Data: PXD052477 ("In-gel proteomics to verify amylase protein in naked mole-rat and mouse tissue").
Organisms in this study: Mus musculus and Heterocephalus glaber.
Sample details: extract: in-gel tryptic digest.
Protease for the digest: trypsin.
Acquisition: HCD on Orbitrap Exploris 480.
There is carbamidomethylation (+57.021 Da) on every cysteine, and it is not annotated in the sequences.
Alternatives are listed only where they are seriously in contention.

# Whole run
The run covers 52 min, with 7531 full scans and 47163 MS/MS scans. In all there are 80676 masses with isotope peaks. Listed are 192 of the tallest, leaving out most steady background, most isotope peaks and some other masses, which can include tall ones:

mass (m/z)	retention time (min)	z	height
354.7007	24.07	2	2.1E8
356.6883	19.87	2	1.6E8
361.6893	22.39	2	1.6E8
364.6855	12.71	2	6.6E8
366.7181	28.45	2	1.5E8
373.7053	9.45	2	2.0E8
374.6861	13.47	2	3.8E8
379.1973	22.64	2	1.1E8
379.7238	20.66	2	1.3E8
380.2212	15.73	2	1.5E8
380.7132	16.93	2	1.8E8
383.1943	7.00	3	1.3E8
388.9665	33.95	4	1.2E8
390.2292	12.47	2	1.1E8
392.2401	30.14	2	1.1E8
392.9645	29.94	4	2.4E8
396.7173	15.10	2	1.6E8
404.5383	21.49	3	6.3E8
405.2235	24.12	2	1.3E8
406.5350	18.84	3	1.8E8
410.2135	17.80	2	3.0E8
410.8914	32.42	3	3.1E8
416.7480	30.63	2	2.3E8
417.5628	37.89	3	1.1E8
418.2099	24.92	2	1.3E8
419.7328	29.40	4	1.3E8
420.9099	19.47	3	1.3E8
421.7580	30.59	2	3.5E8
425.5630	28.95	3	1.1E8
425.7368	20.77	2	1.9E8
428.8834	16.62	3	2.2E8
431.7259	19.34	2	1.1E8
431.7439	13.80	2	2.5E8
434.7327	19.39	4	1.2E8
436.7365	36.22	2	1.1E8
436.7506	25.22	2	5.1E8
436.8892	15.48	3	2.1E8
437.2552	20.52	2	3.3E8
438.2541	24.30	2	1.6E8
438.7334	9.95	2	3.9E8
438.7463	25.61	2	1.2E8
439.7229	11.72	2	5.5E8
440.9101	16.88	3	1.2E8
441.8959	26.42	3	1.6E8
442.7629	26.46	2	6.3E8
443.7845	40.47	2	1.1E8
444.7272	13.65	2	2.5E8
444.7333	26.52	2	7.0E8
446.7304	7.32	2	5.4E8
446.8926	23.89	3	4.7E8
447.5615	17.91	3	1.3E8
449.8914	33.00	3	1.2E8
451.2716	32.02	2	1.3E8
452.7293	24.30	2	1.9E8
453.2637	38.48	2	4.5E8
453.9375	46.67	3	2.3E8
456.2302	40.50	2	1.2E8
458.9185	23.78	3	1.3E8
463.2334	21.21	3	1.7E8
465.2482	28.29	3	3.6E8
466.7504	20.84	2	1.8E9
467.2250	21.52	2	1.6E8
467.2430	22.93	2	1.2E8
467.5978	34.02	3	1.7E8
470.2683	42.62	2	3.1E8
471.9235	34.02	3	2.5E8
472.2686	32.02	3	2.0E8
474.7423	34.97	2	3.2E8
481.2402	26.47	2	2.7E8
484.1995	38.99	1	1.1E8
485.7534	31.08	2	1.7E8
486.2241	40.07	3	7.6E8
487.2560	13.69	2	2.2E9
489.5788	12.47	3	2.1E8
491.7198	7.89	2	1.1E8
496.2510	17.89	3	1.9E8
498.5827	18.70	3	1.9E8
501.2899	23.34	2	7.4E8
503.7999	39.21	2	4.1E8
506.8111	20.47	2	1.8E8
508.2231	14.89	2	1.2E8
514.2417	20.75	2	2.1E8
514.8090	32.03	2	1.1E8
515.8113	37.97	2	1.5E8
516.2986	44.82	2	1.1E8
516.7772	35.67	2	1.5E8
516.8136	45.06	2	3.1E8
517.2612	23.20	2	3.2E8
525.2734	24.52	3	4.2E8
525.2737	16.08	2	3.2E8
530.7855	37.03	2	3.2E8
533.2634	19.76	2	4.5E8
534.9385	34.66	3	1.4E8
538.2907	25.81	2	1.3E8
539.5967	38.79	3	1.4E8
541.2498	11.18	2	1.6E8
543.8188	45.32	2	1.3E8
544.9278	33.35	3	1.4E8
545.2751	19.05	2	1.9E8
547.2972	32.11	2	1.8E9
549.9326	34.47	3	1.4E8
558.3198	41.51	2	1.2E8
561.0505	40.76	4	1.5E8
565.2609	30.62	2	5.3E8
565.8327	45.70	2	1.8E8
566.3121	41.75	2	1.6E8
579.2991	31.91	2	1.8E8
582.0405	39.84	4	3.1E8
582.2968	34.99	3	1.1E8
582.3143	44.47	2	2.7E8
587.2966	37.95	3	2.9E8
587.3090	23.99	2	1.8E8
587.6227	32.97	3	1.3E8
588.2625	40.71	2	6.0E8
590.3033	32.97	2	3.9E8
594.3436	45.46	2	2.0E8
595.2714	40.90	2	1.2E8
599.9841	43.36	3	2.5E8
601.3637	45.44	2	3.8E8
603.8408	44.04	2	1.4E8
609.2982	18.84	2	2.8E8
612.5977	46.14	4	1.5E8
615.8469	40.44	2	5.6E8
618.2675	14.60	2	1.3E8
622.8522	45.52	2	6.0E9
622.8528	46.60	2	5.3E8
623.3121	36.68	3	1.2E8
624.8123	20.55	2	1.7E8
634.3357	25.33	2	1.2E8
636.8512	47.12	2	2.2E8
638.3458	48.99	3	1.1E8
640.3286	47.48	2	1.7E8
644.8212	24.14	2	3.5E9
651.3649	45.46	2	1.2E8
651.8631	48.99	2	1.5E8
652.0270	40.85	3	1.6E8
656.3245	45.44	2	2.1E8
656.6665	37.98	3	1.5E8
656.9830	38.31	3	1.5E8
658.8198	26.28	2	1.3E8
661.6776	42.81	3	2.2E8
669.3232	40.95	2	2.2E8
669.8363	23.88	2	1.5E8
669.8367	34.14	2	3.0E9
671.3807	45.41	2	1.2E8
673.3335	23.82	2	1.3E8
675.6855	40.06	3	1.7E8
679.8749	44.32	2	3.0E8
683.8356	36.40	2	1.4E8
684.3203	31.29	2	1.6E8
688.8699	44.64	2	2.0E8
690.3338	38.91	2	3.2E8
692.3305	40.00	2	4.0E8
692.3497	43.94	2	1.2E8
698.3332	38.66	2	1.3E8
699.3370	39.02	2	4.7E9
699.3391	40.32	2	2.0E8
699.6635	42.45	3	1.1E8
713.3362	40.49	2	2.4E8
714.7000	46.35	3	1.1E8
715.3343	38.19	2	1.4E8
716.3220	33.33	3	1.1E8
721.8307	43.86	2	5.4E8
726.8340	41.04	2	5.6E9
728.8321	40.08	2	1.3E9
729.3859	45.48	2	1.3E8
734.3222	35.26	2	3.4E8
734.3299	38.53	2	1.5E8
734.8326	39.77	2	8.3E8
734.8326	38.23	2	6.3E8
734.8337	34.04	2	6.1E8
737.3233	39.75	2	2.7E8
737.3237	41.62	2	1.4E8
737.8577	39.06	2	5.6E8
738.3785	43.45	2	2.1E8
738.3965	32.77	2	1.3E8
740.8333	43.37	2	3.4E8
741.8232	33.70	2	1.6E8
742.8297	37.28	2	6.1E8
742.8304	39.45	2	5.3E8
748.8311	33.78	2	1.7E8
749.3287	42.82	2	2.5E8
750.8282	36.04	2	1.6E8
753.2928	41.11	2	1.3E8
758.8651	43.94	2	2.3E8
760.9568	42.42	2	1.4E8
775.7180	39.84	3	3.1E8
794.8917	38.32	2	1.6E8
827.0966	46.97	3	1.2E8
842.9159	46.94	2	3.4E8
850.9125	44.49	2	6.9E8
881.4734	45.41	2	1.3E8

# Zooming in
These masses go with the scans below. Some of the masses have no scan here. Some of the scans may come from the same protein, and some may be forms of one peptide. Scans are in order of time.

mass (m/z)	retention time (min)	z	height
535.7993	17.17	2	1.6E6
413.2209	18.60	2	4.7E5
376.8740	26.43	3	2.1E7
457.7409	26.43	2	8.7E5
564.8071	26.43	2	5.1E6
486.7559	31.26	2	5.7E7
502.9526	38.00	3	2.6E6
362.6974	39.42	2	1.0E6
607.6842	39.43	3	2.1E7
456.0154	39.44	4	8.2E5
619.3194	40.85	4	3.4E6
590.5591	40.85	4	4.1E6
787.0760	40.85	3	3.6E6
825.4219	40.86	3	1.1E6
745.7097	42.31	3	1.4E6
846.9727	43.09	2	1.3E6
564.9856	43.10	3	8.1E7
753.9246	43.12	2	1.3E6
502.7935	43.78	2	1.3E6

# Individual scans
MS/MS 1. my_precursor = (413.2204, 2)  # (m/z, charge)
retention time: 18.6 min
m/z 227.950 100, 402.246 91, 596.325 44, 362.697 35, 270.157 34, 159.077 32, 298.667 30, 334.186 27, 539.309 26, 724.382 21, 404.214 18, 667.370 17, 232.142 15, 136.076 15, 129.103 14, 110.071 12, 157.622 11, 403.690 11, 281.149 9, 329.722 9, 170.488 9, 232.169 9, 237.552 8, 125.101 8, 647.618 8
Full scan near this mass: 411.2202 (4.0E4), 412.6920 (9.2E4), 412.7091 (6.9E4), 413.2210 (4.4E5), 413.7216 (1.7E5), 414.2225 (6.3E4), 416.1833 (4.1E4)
Likeliest peptide: TGAGHGIGR
Confidence: 99%
From: 17beta-estradiol 17-dehydrogenase (HSD17B13, A0A0P6JTJ2, Heterocephalus glaber) (or a close relative)
Ion assignments: 110.071 [H immonium], 159.077 [b2], 232.142 [y2], 270.157 [y5++], 298.667 [y6++], 334.186 [y7++], 362.697 [y8++], 402.246 [y4], 404.214 [p-H2O++], 539.309 [y5], 596.325 [y6], 667.370 [y7], 724.382 [y8]

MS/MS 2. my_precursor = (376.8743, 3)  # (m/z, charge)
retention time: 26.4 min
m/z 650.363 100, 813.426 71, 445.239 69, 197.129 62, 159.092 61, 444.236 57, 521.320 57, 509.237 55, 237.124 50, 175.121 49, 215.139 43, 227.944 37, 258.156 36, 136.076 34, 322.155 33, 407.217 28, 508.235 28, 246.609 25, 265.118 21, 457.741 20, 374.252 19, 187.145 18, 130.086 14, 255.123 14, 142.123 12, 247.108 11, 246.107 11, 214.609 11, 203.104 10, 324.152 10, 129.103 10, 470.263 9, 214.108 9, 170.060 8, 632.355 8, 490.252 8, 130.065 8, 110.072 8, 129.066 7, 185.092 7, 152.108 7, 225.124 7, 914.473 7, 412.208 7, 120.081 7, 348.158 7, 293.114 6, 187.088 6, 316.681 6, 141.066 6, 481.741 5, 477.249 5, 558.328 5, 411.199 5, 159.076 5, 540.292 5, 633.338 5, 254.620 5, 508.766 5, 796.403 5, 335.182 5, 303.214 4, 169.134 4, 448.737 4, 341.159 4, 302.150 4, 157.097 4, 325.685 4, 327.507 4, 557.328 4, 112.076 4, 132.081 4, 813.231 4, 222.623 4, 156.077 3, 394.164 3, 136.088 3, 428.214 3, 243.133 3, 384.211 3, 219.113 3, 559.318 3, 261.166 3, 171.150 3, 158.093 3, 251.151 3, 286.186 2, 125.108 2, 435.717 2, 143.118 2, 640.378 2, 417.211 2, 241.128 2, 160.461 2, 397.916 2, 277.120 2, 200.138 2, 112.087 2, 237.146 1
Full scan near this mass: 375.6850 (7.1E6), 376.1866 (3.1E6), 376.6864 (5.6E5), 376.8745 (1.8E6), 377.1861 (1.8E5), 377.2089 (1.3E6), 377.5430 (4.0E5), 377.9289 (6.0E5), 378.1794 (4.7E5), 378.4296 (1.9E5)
Likeliest peptide: LTTYEFAKR
Confidence: 99%
From: 17beta-estradiol 17-dehydrogenase (HSD17B13, A0A0P6JTJ2, Heterocephalus glaber)
Ion assignments: 112.087 [R-NH3 immonium], 120.081 [F immonium], 136.076 [Y immonium], 158.093 [y1-NH3], 175.121 [y1], 185.092 [int. TT-H2O], 187.145 [a2], 197.129 [b2-H2O], 200.138 [int. AK], 203.104 [int. TT], 215.139 [b2], 219.113 [int. FA], 237.124 [int. TY-CO], 247.108 [int. TY-H2O], 261.166 [y4++], 265.118 [int. TY], 277.120 [int. EF], 286.186 [y2-NH3], 293.114 [int. YE], 303.214 [y2], 316.681 [y5-H2O++], 325.685 [y5++], 348.158 [int. EFA], 374.252 [y3], 394.164 [int. TYE], 407.217 [y6++], 448.737 [y7-H2O++], 457.741 [y7++], 521.320 [y4], 632.355 [y5-H2O], 633.338 [y5-NH3], 650.363 [y5], 796.403 [y6-NH3], 813.426 [y6], 914.473 [y7]

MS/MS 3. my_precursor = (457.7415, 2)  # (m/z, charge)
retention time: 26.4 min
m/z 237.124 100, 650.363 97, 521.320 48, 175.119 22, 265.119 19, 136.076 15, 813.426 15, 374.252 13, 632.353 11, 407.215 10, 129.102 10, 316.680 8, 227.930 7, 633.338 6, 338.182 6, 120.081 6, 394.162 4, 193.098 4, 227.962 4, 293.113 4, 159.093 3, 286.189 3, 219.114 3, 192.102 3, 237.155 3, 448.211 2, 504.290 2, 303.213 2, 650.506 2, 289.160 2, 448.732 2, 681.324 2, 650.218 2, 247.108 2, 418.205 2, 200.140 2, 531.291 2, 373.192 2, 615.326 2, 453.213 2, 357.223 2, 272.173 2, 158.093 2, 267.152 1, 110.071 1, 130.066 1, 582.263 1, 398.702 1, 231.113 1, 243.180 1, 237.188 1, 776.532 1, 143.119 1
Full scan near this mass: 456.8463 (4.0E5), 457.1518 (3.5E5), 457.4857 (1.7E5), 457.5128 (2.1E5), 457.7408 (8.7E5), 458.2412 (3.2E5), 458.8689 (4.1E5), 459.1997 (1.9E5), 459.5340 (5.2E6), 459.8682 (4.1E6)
Against scan 2, the neutral mass is about 214.13 Da lighter. The two peak together, so the shorter may have broken off the longer in the ion source. The peaks in common include scan 2's y1, y2, y3, y4, y5, y6 and y6++.
Likeliest peptide: TYEFAKR
Confidence: 99%
From: 17beta-estradiol 17-dehydrogenase (HSD17B13, A0A0P6JTJ2, Heterocephalus glaber)
Ion assignments: 120.081 [F immonium], 136.076 [Y immonium], 158.093 [y1-NH3], 175.119 [y1], 200.140 [int. AK], 219.114 [int. FA], 237.124 [a2], 247.108 [b2-H2O], 265.119 [b2], 286.189 [y2-NH3], 293.113 [int. YE], 303.213 [y2], 316.680 [y5-H2O++], 357.223 [y3-NH3], 374.252 [y3], 394.162 [b3], 398.702 [y6-NH3++], 407.215 [y6++], 448.732 [p-H2O++], 504.290 [y4-NH3], 521.320 [y4], 632.353 [y5-H2O], 633.338 [y5-NH3], 650.363 [y5], 813.426 [y6]

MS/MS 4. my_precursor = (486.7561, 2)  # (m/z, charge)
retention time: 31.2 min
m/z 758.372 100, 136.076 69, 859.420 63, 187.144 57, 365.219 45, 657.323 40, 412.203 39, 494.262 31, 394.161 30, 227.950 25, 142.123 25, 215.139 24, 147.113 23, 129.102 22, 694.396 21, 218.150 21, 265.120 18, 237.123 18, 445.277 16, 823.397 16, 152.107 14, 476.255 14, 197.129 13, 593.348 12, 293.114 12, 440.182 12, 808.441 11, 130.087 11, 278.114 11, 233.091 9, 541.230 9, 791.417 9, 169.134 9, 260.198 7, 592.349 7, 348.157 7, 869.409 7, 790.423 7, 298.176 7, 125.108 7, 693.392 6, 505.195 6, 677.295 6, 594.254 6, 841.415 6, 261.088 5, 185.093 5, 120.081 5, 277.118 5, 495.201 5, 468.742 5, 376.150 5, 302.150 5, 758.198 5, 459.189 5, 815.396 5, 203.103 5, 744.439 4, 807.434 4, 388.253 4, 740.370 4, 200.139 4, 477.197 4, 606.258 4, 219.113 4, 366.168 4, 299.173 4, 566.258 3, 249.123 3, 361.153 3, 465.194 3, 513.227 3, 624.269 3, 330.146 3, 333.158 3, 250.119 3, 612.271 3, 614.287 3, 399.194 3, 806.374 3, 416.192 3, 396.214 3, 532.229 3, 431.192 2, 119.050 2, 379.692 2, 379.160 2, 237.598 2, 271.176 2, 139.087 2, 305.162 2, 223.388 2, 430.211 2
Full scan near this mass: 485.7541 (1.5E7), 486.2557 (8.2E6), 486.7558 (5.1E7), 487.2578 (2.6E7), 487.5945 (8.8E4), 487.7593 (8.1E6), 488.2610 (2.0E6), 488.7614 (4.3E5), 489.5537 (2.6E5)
Against scan 2, the neutral mass is about 156.10 Da lighter. The peaks in common include that scan's b2. Moved by the same mass: that scan's y2 to 147.113 (y1 here), y3 to 218.150 (y2 here), y4 to 365.219 (y3 here), y5 to 494.262 (y4 here), y6 to 657.323 (y5 here).
Likeliest peptide: LTTYEFAK
Confidence: 99%
From: 17beta-estradiol 17-dehydrogenase (HSD17B13, A0A0P6JTJ2, Heterocephalus glaber)
Ion assignments: 120.081 [F immonium], 129.102 [y1-H2O], 130.087 [y1-NH3], 136.076 [Y immonium], 147.113 [y1], 185.093 [int. TT-H2O], 187.144 [a2], 197.129 [b2-H2O], 200.139 [y2-H2O], 203.103 [int. TT], 215.139 [b2], 218.150 [y2], 219.113 [int. FA], 237.123 [int. TY-CO], 249.123 [int. EF-CO], 265.120 [int. TY], 277.118 [int. EF], 293.114 [int. YE], 298.176 [b3-H2O], 330.146 [int. EFA-H2O], 348.157 [int. EFA], 365.219 [y3], 366.168 [int. TTY], 376.150 [int. TYE-H2O], 379.692 [y6++], 394.161 [int. TYE], 430.211 [y7++], 440.182 [int. YEF], 476.255 [y4-H2O], 494.262 [y4], 541.230 [int. TYEF], 657.323 [y5], 758.372 [y6], 841.415 [y7-H2O], 859.420 [y7]
Looks chimeric with: YNTFGGALK, 2+, precursor 485.75. Ions: 260.198 [y2], 278.114 [b2], 379.160 [b3], 388.253 [y4], 445.277 [y5], 592.349 [y6], 693.392 [y7], 807.434 [y8]

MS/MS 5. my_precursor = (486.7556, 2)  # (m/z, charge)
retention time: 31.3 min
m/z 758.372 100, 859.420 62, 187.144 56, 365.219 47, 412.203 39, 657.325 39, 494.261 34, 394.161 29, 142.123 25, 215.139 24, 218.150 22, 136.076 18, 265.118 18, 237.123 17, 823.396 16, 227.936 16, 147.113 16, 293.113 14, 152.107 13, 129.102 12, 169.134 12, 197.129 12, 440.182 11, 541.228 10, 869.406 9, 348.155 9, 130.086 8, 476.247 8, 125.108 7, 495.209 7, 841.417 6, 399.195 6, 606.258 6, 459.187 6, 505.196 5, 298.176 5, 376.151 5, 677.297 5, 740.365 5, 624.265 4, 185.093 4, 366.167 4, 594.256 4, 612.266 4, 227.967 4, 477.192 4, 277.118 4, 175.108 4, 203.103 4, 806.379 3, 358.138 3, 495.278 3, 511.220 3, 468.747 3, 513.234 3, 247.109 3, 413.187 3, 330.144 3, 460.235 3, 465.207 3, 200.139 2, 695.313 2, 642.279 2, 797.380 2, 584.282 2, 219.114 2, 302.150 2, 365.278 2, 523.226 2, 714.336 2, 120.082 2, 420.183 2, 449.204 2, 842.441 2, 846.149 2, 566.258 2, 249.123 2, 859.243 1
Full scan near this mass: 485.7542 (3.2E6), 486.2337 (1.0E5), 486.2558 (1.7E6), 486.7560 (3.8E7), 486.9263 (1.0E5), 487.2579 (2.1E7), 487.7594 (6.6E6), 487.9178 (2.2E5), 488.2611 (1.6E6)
Same precursor as scan 4 and at about the same time. Shared peaks include that scan's b2, y1, y2, y3, y4, y5, y6 and y7.
Likeliest peptide: LTTYEFAK
Confidence: 99%
From: 17beta-estradiol 17-dehydrogenase (HSD17B13, A0A0P6JTJ2, Heterocephalus glaber)
Ion assignments: 120.082 [F immonium], 129.102 [y1-H2O], 130.086 [y1-NH3], 136.076 [Y immonium], 147.113 [y1], 175.108 [int. TT-CO], 185.093 [int. TT-H2O], 187.144 [a2], 197.129 [b2-H2O], 200.139 [y2-H2O], 203.103 [int. TT], 215.139 [b2], 218.150 [y2], 219.114 [int. FA], 237.123 [int. TY-CO], 247.109 [int. TY-H2O], 249.123 [int. EF-CO], 265.118 [int. TY], 277.118 [int. EF], 293.113 [int. YE], 298.176 [b3-H2O], 330.144 [int. EFA-H2O], 348.155 [int. EFA], 365.219 [y3], 366.167 [int. TTY], 376.151 [int. TYE-H2O], 394.161 [int. TYE], 440.182 [int. YEF], 476.247 [y4-H2O], 494.261 [y4], 495.209 [int. TTYE], 511.220 [int. YEFA], 541.228 [int. TYEF], 657.325 [y5], 740.365 [y6-H2O], 758.372 [y6], 841.417 [y7-H2O], 859.420 [y7]

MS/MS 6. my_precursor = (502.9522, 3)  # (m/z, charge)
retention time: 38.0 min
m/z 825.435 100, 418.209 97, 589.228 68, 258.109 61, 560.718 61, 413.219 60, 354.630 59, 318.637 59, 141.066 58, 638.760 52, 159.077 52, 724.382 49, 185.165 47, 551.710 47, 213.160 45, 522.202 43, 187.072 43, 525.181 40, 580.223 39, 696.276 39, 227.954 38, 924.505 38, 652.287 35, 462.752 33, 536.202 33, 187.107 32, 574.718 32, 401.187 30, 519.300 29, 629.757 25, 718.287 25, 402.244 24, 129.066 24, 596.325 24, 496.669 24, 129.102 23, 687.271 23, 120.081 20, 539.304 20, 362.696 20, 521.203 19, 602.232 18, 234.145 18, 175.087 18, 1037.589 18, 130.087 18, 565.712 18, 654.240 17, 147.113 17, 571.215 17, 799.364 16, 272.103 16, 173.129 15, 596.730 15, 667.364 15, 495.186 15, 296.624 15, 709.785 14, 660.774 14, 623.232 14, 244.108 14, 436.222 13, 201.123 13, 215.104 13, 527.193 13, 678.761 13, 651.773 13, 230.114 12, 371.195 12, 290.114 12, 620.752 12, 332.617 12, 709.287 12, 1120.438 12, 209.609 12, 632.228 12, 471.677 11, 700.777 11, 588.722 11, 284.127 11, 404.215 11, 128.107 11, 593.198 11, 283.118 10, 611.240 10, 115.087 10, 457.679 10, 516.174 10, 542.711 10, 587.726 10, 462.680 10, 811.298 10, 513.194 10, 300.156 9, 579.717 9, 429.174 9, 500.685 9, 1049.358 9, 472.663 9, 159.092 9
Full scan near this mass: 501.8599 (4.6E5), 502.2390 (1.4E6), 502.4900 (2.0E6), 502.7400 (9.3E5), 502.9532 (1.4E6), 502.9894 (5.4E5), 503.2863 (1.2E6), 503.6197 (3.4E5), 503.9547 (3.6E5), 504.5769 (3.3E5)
Against scan 1, this peptide measures about 681.41 Da heavier. The peaks in common include that scan's y4, y5, y6, y7, y8 and y8++.
Likeliest peptide: AGEIVLVTGAGHGIGR
Confidence: 99%
From: 17beta-estradiol 17-dehydrogenase (HSD17B13, A0A0P6JTJ2, Heterocephalus glaber)
Ion assignments: 129.066 [b2], 230.114 [a3], 258.109 [b3], 300.156 [int. GEI], 362.696 [y8++], 371.195 [b4], 402.244 [y4], 404.215 [y9-H2O++], 413.219 [y9++], 462.752 [y10++], 519.300 [y11++], 539.304 [y5], 596.325 [y6], 667.364 [y7], 724.382 [y8], 825.435 [y9], 924.505 [y10], 1037.589 [y11]

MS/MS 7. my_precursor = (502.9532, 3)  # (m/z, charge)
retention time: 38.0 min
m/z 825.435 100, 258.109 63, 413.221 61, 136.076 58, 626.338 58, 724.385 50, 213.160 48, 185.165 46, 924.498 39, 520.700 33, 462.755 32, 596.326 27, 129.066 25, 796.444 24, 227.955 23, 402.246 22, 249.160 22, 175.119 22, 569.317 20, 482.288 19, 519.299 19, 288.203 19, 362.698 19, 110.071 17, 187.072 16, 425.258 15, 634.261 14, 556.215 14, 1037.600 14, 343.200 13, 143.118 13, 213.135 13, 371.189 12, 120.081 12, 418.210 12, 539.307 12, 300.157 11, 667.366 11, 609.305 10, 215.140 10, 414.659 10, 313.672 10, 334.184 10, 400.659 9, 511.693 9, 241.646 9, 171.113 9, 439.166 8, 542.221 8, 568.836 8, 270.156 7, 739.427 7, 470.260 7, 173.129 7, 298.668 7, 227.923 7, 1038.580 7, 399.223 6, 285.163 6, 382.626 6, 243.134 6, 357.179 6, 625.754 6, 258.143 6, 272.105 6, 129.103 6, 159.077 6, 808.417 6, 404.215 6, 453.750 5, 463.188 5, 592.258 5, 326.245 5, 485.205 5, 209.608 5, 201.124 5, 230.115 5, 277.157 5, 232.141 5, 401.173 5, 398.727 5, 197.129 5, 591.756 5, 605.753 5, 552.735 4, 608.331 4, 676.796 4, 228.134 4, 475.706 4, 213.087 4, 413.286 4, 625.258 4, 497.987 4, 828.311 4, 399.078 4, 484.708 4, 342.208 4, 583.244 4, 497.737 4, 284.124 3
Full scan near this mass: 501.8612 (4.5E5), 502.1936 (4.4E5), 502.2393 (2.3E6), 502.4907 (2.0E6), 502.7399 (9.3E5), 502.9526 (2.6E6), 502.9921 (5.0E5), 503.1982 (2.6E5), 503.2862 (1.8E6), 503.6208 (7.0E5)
The same precursor as scan 6 and at about the same time. Shared peaks include scan 6's y8, y8++, y9, y9++, y10, y10++, y11 and y11++.
Likeliest peptide: AGEIVLVTGAGHGIGR
Confidence: 99%
From: 17beta-estradiol 17-dehydrogenase (HSD17B13, A0A0P6JTJ2, Heterocephalus glaber)
Ion assignments: 110.071 [H immonium], 129.066 [b2], 143.118 [int. GI-CO], 159.077 [int. TG], 171.113 [int. GI], 173.129 [int. VT-CO], 175.119 [y1], 185.165 [int. IV-CO], 187.072 [int. GE], 201.124 [int. VT], 213.160 [int. IV], 215.140 [int. EI-CO], 228.134 [int. GIG], 230.115 [a3], 232.141 [y2], 243.134 [int. EI], 258.109 [b3], 258.143 [int. VTG], 270.156 [y5++], 298.668 [y6++], 300.157 [int. GEI], 326.245 [int. IVL], 334.184 [y7++], 343.200 [a4], 362.698 [y8++], 371.189 [b4], 399.223 [int. GEIV], 402.246 [y4], 404.215 [y9-H2O++], 413.221 [y9++], 453.750 [y10-H2O++], 462.755 [y10++], 470.260 [b5], 519.299 [y11++], 539.307 [y5], 568.836 [y12++], 596.326 [y6], 667.366 [y7], 724.385 [y8], 808.417 [y9-NH3], 825.435 [y9], 924.498 [y10], 1037.600 [y11]

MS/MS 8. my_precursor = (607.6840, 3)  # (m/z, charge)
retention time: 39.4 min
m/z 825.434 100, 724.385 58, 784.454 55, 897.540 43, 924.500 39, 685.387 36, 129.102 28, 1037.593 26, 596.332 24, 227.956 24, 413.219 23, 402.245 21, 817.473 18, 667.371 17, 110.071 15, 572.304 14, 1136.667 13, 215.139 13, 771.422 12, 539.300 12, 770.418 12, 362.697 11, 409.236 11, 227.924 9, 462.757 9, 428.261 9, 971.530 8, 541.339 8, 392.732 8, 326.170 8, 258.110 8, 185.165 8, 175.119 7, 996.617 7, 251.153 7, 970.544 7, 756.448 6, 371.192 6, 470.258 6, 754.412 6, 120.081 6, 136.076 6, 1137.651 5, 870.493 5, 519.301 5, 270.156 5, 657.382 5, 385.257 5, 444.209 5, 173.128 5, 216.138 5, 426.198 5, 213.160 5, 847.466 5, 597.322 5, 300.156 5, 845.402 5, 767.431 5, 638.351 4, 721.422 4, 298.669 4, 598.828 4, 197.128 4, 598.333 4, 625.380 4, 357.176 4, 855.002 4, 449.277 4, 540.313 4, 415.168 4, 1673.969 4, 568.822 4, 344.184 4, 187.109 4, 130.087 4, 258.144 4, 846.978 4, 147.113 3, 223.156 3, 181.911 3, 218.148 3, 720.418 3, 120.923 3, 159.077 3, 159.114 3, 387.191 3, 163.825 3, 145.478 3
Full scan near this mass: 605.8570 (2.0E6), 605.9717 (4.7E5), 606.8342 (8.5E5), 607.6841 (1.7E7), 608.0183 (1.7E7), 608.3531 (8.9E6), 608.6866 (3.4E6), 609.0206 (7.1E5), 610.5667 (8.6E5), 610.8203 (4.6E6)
Compared with scan 7, this peptide measures about 314.19 Da heavier. Shared peaks include scan 7's y8++, y9, y9++, y10, y10++, y11, y11++ and y12++. Moved by the same mass: scan 7's b3 to 572.304 (b6 here), b4 to 685.387 (b7 here), b5 to 784.454 (b8 here).
Likeliest peptide: KSVAGEIVLVTGAGHGIGR
Confidence: 99%
From: 17beta-estradiol 17-dehydrogenase (HSD17B13, A0A0P6JTJ2, Heterocephalus glaber)
Ion assignments: 110.071 [H immonium], 159.077 [int. TG], 159.114 [int. SV-CO], 175.119 [y1], 185.165 [int. IV-CO], 187.109 [int. SV], 213.160 [int. IV], 216.138 [b2], 258.110 [int. AGE], 258.144 [int. SVA], 270.156 [y5++], 298.669 [y6++], 300.156 [int. GEI], 357.176 [int. VAGE], 362.697 [y8++], 371.192 [int. AGEI], 392.732 [b8++], 402.245 [y4], 413.219 [y9++], 449.277 [b9++], 462.757 [y10++], 519.301 [y11++], 539.300 [y5], 568.822 [y12++], 572.304 [b6], 596.332 [y6], 625.380 [y13++], 667.371 [y7], 685.387 [b7], 724.385 [y8], 767.431 [b8-NH3], 784.454 [b8], 825.434 [y9], 846.978 [y18++], 897.540 [b9], 924.500 [y10], 996.617 [b10], 1037.593 [y11], 1136.667 [y12], 1137.651 [b12-NH3]

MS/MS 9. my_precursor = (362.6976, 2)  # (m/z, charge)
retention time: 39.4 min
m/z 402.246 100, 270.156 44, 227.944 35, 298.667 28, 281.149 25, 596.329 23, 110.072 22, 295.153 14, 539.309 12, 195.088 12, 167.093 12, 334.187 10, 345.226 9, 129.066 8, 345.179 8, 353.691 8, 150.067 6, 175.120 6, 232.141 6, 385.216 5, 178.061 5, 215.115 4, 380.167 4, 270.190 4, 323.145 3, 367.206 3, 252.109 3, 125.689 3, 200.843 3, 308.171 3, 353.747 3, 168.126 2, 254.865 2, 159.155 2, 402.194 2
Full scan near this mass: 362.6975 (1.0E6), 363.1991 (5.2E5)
Against scan 1, the neutral mass is about 101.05 Da lighter. The peaks in common include that scan's y2, y4, y5, y5++, y6, y6++ and y7++.
Likeliest peptide: GAGHGIGR
Confidence: 99%
From: 17beta-estradiol 17-dehydrogenase (HSD17B13, A0A0P6JTJ2, Heterocephalus glaber) (or a close relative)
Ion assignments: 110.072 [H immonium], 129.066 [b2], 167.093 [int. GH-CO], 175.120 [y1], 195.088 [int. GH], 215.115 [y2-NH3], 232.141 [y2], 252.109 [int. GHG], 270.156 [y5++], 295.153 [a4], 298.667 [y6++], 308.171 [int. HGI], 323.145 [b4], 334.187 [y7++], 345.226 [y3], 353.691 [p-H2O++], 380.167 [b5], 385.216 [y4-NH3], 402.246 [y4], 539.309 [y5], 596.329 [y6]

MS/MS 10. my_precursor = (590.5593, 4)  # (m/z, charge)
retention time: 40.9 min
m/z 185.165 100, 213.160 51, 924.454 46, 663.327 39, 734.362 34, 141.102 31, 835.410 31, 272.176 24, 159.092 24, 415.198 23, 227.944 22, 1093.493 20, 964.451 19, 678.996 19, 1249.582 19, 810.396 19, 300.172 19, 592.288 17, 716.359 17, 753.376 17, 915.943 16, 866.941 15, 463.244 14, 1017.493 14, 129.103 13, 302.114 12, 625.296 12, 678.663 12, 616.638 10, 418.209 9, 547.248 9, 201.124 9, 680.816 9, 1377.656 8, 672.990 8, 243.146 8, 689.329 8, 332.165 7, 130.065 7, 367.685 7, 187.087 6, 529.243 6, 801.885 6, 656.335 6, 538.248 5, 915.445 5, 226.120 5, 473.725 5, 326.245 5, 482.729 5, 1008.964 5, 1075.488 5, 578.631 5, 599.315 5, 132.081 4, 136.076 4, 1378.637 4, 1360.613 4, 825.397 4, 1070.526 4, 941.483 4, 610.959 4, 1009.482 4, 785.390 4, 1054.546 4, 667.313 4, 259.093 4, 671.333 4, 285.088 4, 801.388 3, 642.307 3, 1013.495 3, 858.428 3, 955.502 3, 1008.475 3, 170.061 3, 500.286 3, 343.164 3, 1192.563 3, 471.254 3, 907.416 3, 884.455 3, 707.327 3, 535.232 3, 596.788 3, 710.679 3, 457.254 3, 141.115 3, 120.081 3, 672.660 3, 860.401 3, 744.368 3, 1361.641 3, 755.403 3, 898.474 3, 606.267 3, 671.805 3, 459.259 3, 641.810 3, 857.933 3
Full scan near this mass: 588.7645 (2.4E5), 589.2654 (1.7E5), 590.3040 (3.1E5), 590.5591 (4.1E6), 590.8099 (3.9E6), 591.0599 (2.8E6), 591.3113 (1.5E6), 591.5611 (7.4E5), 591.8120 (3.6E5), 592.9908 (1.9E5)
Likeliest peptide: LVLWDINKQGVEETAAECRK
Confidence: 99%
From: 17beta-estradiol 17-dehydrogenase (HSD17B13, A0A0P6JTJ2, Heterocephalus glaber)
Ion assignments: 129.103 [y1-H2O], 159.092 [W immonium], 185.165 [a2], 213.160 [b2], 243.146 [int. NK], 259.093 [int. EE], 272.176 [int. LW-CO], 300.172 [int. LW], 302.114 [int. WD], 326.245 [b3], 332.165 [y5++], 343.164 [int. DIN], 367.685 [y6++], 415.198 [int. LWD], 418.209 [y7++], 463.244 [y3], 471.254 [int. DINK], 473.725 [y8-H2O++], 482.729 [y8++], 529.243 [int. WDIN], 538.248 [y9-H2O++], 547.248 [y9++], 592.288 [y4], 596.788 [y10++], 616.638 [y16+++], 625.296 [y11++], 663.327 [y5], 678.663 [y17+++], 678.996 [y17+++ iso1], 680.816 [y12-NH3++], 689.329 [y12++], 716.359 [y18+++], 734.362 [y6], 744.368 [y13-H2O++], 753.376 [y13++], 801.388 [y14-H2O++], 801.885 [y14-NH3++], 810.396 [y14++], 835.410 [y7], 857.933 [y15-H2O++], 858.428 [y15-NH3++], 866.941 [y15++], 915.445 [y16-H2O++], 915.943 [y16-NH3++], 924.454 [y16++], 964.451 [y8], 1008.475 [y17-H2O++], 1008.964 [y17-NH3++], 1017.493 [y17++], 1075.488 [y9-H2O], 1093.493 [y9], 1192.563 [y10], 1249.582 [y11], 1360.613 [y12-NH3], 1377.656 [y12]

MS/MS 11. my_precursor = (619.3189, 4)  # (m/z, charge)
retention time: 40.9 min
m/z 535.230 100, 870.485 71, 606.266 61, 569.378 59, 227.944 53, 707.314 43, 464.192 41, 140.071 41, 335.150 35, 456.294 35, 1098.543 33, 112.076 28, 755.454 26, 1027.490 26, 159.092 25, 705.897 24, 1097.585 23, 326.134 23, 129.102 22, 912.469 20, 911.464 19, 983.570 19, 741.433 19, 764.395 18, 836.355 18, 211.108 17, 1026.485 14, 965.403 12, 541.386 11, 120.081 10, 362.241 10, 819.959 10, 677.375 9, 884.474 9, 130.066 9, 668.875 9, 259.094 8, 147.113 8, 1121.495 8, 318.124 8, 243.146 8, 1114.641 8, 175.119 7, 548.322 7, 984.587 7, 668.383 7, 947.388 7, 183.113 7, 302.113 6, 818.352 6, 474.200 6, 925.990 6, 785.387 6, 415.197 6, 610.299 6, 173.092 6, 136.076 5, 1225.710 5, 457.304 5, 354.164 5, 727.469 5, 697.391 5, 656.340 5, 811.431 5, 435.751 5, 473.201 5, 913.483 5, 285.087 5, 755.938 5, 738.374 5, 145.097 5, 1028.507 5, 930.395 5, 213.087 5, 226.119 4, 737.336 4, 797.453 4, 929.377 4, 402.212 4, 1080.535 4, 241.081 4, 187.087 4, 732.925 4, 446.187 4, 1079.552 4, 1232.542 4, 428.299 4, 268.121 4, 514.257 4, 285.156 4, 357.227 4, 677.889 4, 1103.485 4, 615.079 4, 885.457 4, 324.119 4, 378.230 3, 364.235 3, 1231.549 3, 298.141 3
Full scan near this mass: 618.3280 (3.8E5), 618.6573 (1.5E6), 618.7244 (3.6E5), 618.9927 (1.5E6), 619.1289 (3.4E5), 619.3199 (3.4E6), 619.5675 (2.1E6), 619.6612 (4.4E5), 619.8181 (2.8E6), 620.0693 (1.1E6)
Likeliest peptide: SRLVLWDINKQGVEETAAECR
Confidence: 99%
From: 17beta-estradiol 17-dehydrogenase (HSD17B13, A0A0P6JTJ2, Heterocephalus glaber)
Ion assignments: 145.097 [int. TA-CO], 159.092 [W immonium], 173.092 [int. TA], 175.119 [y1], 241.081 [int. EE-H2O], 243.146 [int. NK], 259.094 [int. EE], 268.121 [y4++], 285.156 [int. QGV], 302.113 [int. WD], 318.124 [y2-NH3], 335.150 [y2], 354.164 [y6++], 357.227 [b3], 378.230 [b6++], 415.197 [int. LWD], 428.299 [a4], 435.751 [b7++], 446.187 [y3-H2O], 456.294 [b4], 464.192 [y3], 474.200 [y8-H2O++], 535.230 [y4], 541.386 [a5], 569.378 [b5], 606.266 [y5], 668.383 [b11-H2O++], 668.875 [b11-NH3++], 697.391 [b12-NH3++], 705.897 [b12++], 707.314 [y6], 737.336 [y13-H2O++], 755.454 [b6], 811.431 [b14-NH3++], 818.352 [y7-H2O], 819.959 [b14++], 836.355 [y7], 870.485 [b7], 884.474 [b15++], 925.990 [b16-H2O++], 947.388 [y8-H2O], 965.403 [y8], 983.570 [b8], 1103.485 [y10-H2O], 1121.495 [y10], 1225.710 [b10], 1231.549 [y11-H2O]

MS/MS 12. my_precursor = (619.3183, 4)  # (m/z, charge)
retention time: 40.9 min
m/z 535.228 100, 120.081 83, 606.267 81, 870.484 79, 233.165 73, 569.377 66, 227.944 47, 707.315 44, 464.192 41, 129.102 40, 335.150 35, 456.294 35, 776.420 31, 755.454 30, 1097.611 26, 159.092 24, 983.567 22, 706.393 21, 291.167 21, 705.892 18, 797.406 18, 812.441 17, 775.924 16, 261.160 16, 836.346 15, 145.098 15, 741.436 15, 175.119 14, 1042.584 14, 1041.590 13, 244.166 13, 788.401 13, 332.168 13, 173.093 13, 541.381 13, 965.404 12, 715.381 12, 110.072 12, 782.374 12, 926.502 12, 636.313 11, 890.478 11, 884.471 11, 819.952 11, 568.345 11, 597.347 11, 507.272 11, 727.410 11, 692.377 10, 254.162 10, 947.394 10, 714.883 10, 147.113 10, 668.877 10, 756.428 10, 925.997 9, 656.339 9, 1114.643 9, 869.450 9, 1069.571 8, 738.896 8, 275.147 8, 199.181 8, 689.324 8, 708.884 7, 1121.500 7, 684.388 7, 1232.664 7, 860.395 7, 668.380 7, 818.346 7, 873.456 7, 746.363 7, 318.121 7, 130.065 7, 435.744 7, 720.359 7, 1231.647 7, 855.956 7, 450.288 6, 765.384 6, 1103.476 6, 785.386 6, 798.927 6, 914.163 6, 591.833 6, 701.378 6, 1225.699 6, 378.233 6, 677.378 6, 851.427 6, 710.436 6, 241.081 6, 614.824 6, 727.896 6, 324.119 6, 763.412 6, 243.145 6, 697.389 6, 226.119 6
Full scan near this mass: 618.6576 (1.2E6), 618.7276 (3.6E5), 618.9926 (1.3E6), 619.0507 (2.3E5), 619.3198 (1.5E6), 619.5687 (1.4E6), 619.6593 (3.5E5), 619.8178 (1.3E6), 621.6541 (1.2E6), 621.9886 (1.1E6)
The same precursor as scan 11 and at about the same time. The peaks in common include scan 11's y2, y3, y4, y5, y6, y7, y8 and y10.
Likeliest peptide: SRLVLWDINKQGVEETAAECR
Confidence: 99%
From: 17beta-estradiol 17-dehydrogenase (HSD17B13, A0A0P6JTJ2, Heterocephalus glaber)
Ion assignments: 145.098 [int. TA-CO], 159.092 [W immonium], 173.093 [int. TA], 175.119 [y1], 243.145 [int. NK], 318.121 [y2-NH3], 335.150 [y2], 378.233 [b6++], 435.744 [b7++], 456.294 [b4], 464.192 [y3], 535.228 [y4], 541.381 [a5], 569.377 [b5], 606.267 [y5], 668.380 [b11-H2O++], 668.877 [b11-NH3++], 677.378 [b11++], 689.324 [y12++], 697.389 [b12-NH3++], 705.892 [b12++], 706.393 [b12++ iso1], 707.315 [y6], 755.454 [b6], 818.346 [y7-H2O], 819.952 [b14++], 836.346 [y7], 860.395 [y15++], 870.484 [b7], 884.471 [b15++], 925.997 [b16-H2O++], 926.502 [b16-H2O++ iso1], 947.394 [y8-H2O], 965.404 [y8], 983.567 [b8], 1097.611 [b9], 1103.476 [y10-H2O], 1121.500 [y10], 1225.699 [b10]

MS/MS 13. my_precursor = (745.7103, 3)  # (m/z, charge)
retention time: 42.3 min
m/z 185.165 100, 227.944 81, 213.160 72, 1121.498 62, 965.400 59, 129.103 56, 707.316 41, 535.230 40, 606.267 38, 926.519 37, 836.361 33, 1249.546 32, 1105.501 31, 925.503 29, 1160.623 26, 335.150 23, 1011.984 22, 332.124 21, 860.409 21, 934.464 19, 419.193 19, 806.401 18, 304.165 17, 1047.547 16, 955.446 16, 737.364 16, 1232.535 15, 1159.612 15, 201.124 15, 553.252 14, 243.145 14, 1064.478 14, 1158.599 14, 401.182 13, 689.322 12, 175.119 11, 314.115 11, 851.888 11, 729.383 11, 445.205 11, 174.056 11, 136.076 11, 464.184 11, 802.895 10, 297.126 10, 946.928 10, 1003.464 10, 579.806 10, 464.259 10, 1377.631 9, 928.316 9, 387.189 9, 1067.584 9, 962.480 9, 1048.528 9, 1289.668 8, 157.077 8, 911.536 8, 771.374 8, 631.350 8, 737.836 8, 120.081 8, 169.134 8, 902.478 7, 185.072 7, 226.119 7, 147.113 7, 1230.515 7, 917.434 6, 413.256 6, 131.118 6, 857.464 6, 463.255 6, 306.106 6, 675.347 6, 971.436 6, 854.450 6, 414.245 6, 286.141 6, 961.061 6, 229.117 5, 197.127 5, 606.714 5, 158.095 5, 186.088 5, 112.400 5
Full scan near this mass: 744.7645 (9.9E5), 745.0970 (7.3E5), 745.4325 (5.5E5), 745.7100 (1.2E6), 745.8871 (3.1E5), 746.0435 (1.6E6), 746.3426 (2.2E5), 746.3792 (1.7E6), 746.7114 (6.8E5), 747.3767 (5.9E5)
Compared with scan 12, this peptide measures about 239.14 Da lighter. The peaks in common include scan 12's y4, y5, y6, y7, y8, y10, y12++ and y15++. Moved by the same mass: that scan's b7 to 631.350 (b5 here).
Likeliest peptide: LVLW[+3.9949]DINKQGVEETAAECR
Confidence: 90%
From: 17beta-estradiol 17-dehydrogenase (HSD17B13, A0A0P6JTJ2, Heterocephalus glaber)
Ion assignments: 158.095 [y1-NH3], 175.119 [y1], 185.165 [a2], 186.088 [int. QG], 201.124 [int. DI-CO], 213.160 [b2], 229.117 [int. DI], 243.145 [int. NK], 286.141 [int. GVE], 304.165 [int. LW[+3.9949]], 306.106 [int. W[+3.9949]D], 335.150 [y2], 419.193 [int. LW[+3.9949]D], 464.184 [y3], 535.230 [y4], 606.267 [y5], 631.350 [b5], 689.322 [y12++], 707.316 [y6], 737.836 [y13-NH3++], 802.895 [y14++], 836.361 [y7], 851.888 [y15-NH3++], 860.409 [y15++], 946.928 [y16-NH3++], 955.446 [y16++], 965.400 [y8], 1003.464 [y17-NH3++], 1011.984 [y17++], 1064.478 [y9], 1121.498 [y10], 1232.535 [y11-NH3], 1249.546 [y11], 1377.631 [y12]

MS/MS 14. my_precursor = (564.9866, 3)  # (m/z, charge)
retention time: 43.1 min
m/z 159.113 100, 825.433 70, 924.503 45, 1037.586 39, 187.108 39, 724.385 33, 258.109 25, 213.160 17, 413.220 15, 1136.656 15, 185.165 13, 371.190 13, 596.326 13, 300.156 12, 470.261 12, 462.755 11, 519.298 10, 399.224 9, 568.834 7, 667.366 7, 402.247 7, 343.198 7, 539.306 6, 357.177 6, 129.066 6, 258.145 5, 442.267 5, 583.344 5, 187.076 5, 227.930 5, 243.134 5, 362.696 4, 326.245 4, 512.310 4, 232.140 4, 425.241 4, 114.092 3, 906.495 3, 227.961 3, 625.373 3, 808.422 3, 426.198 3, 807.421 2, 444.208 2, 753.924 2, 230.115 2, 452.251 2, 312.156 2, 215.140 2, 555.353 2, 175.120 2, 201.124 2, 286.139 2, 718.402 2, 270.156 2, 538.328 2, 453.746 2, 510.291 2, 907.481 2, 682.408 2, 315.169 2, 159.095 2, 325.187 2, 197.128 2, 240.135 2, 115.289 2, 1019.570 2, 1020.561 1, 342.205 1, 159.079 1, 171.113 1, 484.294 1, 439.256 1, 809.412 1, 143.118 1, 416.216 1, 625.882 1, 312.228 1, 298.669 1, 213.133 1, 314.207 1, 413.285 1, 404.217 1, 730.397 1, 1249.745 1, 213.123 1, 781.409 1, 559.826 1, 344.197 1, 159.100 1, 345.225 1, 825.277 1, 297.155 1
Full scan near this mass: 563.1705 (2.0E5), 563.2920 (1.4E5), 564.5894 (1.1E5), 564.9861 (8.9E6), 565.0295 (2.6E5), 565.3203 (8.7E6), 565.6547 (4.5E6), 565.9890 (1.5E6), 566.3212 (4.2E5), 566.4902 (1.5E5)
Against scan 8, the neutral mass is about 128.09 Da lighter. The peaks in common include scan 8's y9++, y10, y10++, y11, y11++, y12, y12++ and y13++. Shifted by that mass: that scan's b6 to 444.208 (b5 here).
Likeliest peptide: SVAGEIVLVTGAGHGIGR
Confidence: 99%
From: 17beta-estradiol 17-dehydrogenase (HSD17B13, A0A0P6JTJ2, Heterocephalus glaber)
Ion assignments: 129.066 [int. AG], 143.118 [int. VA-CO], 159.113 [a2], 171.113 [int. VA], 175.120 [y1], 185.165 [int. IV-CO], 187.108 [b2], 201.124 [int. VT], 213.160 [int. IV], 215.140 [int. EI-CO], 230.115 [int. TGA], 232.140 [y2], 240.135 [b3-H2O], 243.134 [int. EI], 258.109 [int. AGE], 258.145 [b3], 270.156 [y5++], 297.155 [b4-H2O], 298.669 [y6++], 300.156 [int. GEI], 312.228 [int. VLV], 314.207 [int. LVT], 315.169 [b4], 326.245 [int. IVL], 342.205 [int. EIV], 345.225 [y3], 357.177 [int. VAGE], 362.696 [y8++], 399.224 [int. GEIV], 402.247 [y4], 404.217 [y9-H2O++], 413.220 [y9++], 416.216 [a5], 426.198 [b5-H2O], 444.208 [b5], 453.746 [y10-H2O++], 462.755 [y10++], 510.291 [y11-H2O++], 519.298 [y11++], 539.306 [y5], 559.826 [y12-H2O++], 568.834 [y12++], 596.326 [y6], 625.373 [y13++], 667.366 [y7], 718.402 [y15++], 724.385 [y8], 753.924 [y16++], 807.421 [y9-H2O], 825.433 [y9], 906.495 [y10-H2O], 907.481 [y10-NH3], 924.503 [y10], 1019.570 [y11-H2O], 1020.561 [y11-NH3], 1037.586 [y11], 1136.656 [y12], 1249.745 [y13]

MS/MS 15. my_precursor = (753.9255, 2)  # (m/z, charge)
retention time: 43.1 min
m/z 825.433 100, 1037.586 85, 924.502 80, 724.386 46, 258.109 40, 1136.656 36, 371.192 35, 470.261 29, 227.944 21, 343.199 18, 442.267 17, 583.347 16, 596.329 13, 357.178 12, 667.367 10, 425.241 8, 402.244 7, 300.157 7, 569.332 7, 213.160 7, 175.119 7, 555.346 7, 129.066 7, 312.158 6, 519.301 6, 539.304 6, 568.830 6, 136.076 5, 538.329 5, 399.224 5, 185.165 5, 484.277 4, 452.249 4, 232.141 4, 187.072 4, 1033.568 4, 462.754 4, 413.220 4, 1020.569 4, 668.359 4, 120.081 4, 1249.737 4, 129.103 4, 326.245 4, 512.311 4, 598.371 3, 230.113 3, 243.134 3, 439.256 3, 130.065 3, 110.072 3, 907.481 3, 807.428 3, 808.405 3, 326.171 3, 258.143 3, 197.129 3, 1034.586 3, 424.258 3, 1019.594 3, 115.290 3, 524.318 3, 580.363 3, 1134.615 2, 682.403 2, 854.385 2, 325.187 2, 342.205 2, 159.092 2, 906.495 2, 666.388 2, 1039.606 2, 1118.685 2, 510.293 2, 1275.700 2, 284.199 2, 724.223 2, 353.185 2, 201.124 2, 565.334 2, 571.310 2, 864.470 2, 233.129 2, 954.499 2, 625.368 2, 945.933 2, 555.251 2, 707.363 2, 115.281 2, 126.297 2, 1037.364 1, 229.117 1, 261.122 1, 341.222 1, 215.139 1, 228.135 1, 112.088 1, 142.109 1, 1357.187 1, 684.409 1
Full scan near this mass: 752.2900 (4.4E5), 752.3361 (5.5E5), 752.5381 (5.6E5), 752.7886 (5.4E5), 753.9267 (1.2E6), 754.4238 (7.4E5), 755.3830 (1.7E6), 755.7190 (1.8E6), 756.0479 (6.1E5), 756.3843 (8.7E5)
Same neutral mass as scan 7, in a different charge state, but 5 min later. Shared peaks include scan 7's y8, y9, y9++, y10, y10++, y11, y11++ and y12++.
Likeliest peptide: AGEIVLVTGAGHGIGR
Confidence: 99%
From: 17beta-estradiol 17-dehydrogenase (HSD17B13, A0A0P6JTJ2, Heterocephalus glaber)
Ion assignments: 110.072 [H immonium], 112.088 [R-NH3 immonium], 129.066 [b2], 175.119 [y1], 185.165 [int. IV-CO], 187.072 [int. GE], 201.124 [int. VT], 213.160 [int. IV], 215.139 [int. EI-CO], 228.135 [int. GIG], 230.113 [a3], 232.141 [y2], 243.134 [int. EI], 258.109 [b3], 258.143 [int. VTG], 300.157 [int. GEI], 326.245 [int. IVL], 342.205 [int. EIV], 343.199 [a4], 353.185 [b4-H2O], 371.192 [b4], 399.224 [int. GEIV], 402.244 [y4], 413.220 [y9++], 442.267 [a5], 452.249 [b5-H2O], 462.754 [y10++], 470.261 [b5], 510.293 [y11-H2O++], 519.301 [y11++], 539.304 [y5], 565.334 [b6-H2O], 568.830 [y12++], 569.332 [y12++ iso1], 583.347 [b6], 596.329 [y6], 625.368 [y13++], 667.367 [y7], 707.363 [y8-NH3], 724.386 [y8], 807.428 [y9-H2O], 808.405 [y9-NH3], 825.433 [y9], 906.495 [y10-H2O], 907.481 [y10-NH3], 924.502 [y10], 1020.569 [y11-NH3], 1037.586 [y11], 1136.656 [y12], 1249.737 [y13], 1275.700 [b14]

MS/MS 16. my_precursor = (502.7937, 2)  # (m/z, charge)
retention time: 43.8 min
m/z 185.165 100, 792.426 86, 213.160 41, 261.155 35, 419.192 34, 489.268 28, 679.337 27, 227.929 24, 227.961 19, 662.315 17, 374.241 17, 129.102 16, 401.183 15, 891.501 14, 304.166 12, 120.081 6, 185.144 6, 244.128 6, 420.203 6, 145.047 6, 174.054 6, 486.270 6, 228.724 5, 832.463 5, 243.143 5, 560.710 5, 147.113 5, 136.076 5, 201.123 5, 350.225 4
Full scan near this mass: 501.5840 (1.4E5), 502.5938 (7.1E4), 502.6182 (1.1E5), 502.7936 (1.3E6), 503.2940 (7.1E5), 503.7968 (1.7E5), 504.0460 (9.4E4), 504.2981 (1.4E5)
Likeliest peptide: LVLW[+3.9949]DINK
Confidence: 90%
From: 17beta-estradiol 17-dehydrogenase (HSD17B13, A0A0P6JTJ2, Heterocephalus glaber) (or a close relative)
Ion assignments: 129.102 [y1-H2O], 147.113 [y1], 185.165 [a2], 213.160 [b2], 243.143 [y2-H2O], 244.128 [y2-NH3], 261.155 [y2], 304.166 [int. LW[+3.9949]], 374.241 [y3], 419.192 [int. LW[+3.9949]D], 489.268 [y4], 662.315 [y5-NH3], 679.337 [y5], 792.426 [y6], 891.501 [y7]

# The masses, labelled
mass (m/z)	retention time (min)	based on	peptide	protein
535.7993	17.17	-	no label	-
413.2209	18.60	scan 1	TGAGHGIGR	HSD17B13 (or a close relative)
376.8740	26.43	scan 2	LTTYEFAKR	HSD17B13
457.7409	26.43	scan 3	TYEFAKR	HSD17B13
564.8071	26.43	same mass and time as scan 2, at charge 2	LTTYEFAKR	HSD17B13
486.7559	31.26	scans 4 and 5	LTTYEFAK	HSD17B13
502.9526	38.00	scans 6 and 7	AGEIVLVTGAGHGIGR	HSD17B13
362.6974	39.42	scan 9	GAGHGIGR	HSD17B13 (or a close relative)
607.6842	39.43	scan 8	KSVAGEIVLVTGAGHGIGR	HSD17B13
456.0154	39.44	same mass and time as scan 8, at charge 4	KSVAGEIVLVTGAGHGIGR	HSD17B13
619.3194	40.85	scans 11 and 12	SRLVLWDINKQGVEETAAECR	HSD17B13
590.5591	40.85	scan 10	LVLWDINKQGVEETAAECRK	HSD17B13
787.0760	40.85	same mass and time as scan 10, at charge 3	LVLWDINKQGVEETAAECRK	HSD17B13
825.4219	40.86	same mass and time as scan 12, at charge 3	SRLVLWDINKQGVEETAAECR	HSD17B13
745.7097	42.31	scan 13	LVLW[+3.9949]DINKQGVEETAAECR	HSD17B13
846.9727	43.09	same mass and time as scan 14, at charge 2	SVAGEIVLVTGAGHGIGR	HSD17B13
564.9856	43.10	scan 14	SVAGEIVLVTGAGHGIGR	HSD17B13
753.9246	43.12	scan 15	AGEIVLVTGAGHGIGR	HSD17B13
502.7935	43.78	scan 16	LVLW[+3.9949]DINK	HSD17B13 (or a close relative)

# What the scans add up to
- Scans 1, 2, 3, 4, 5, 6, 7, 8, 9, 10, 11, 12, 13, 14, 15 and 16: 12 peptides of 17beta-estradiol 17-dehydrogenase (HSD17B13, A0A0P6JTJ2, Heterocephalus glaber). These scans cover residues 32-59 and 61-82 of its 300 residues. 3 of the peptides could also come from a close relative.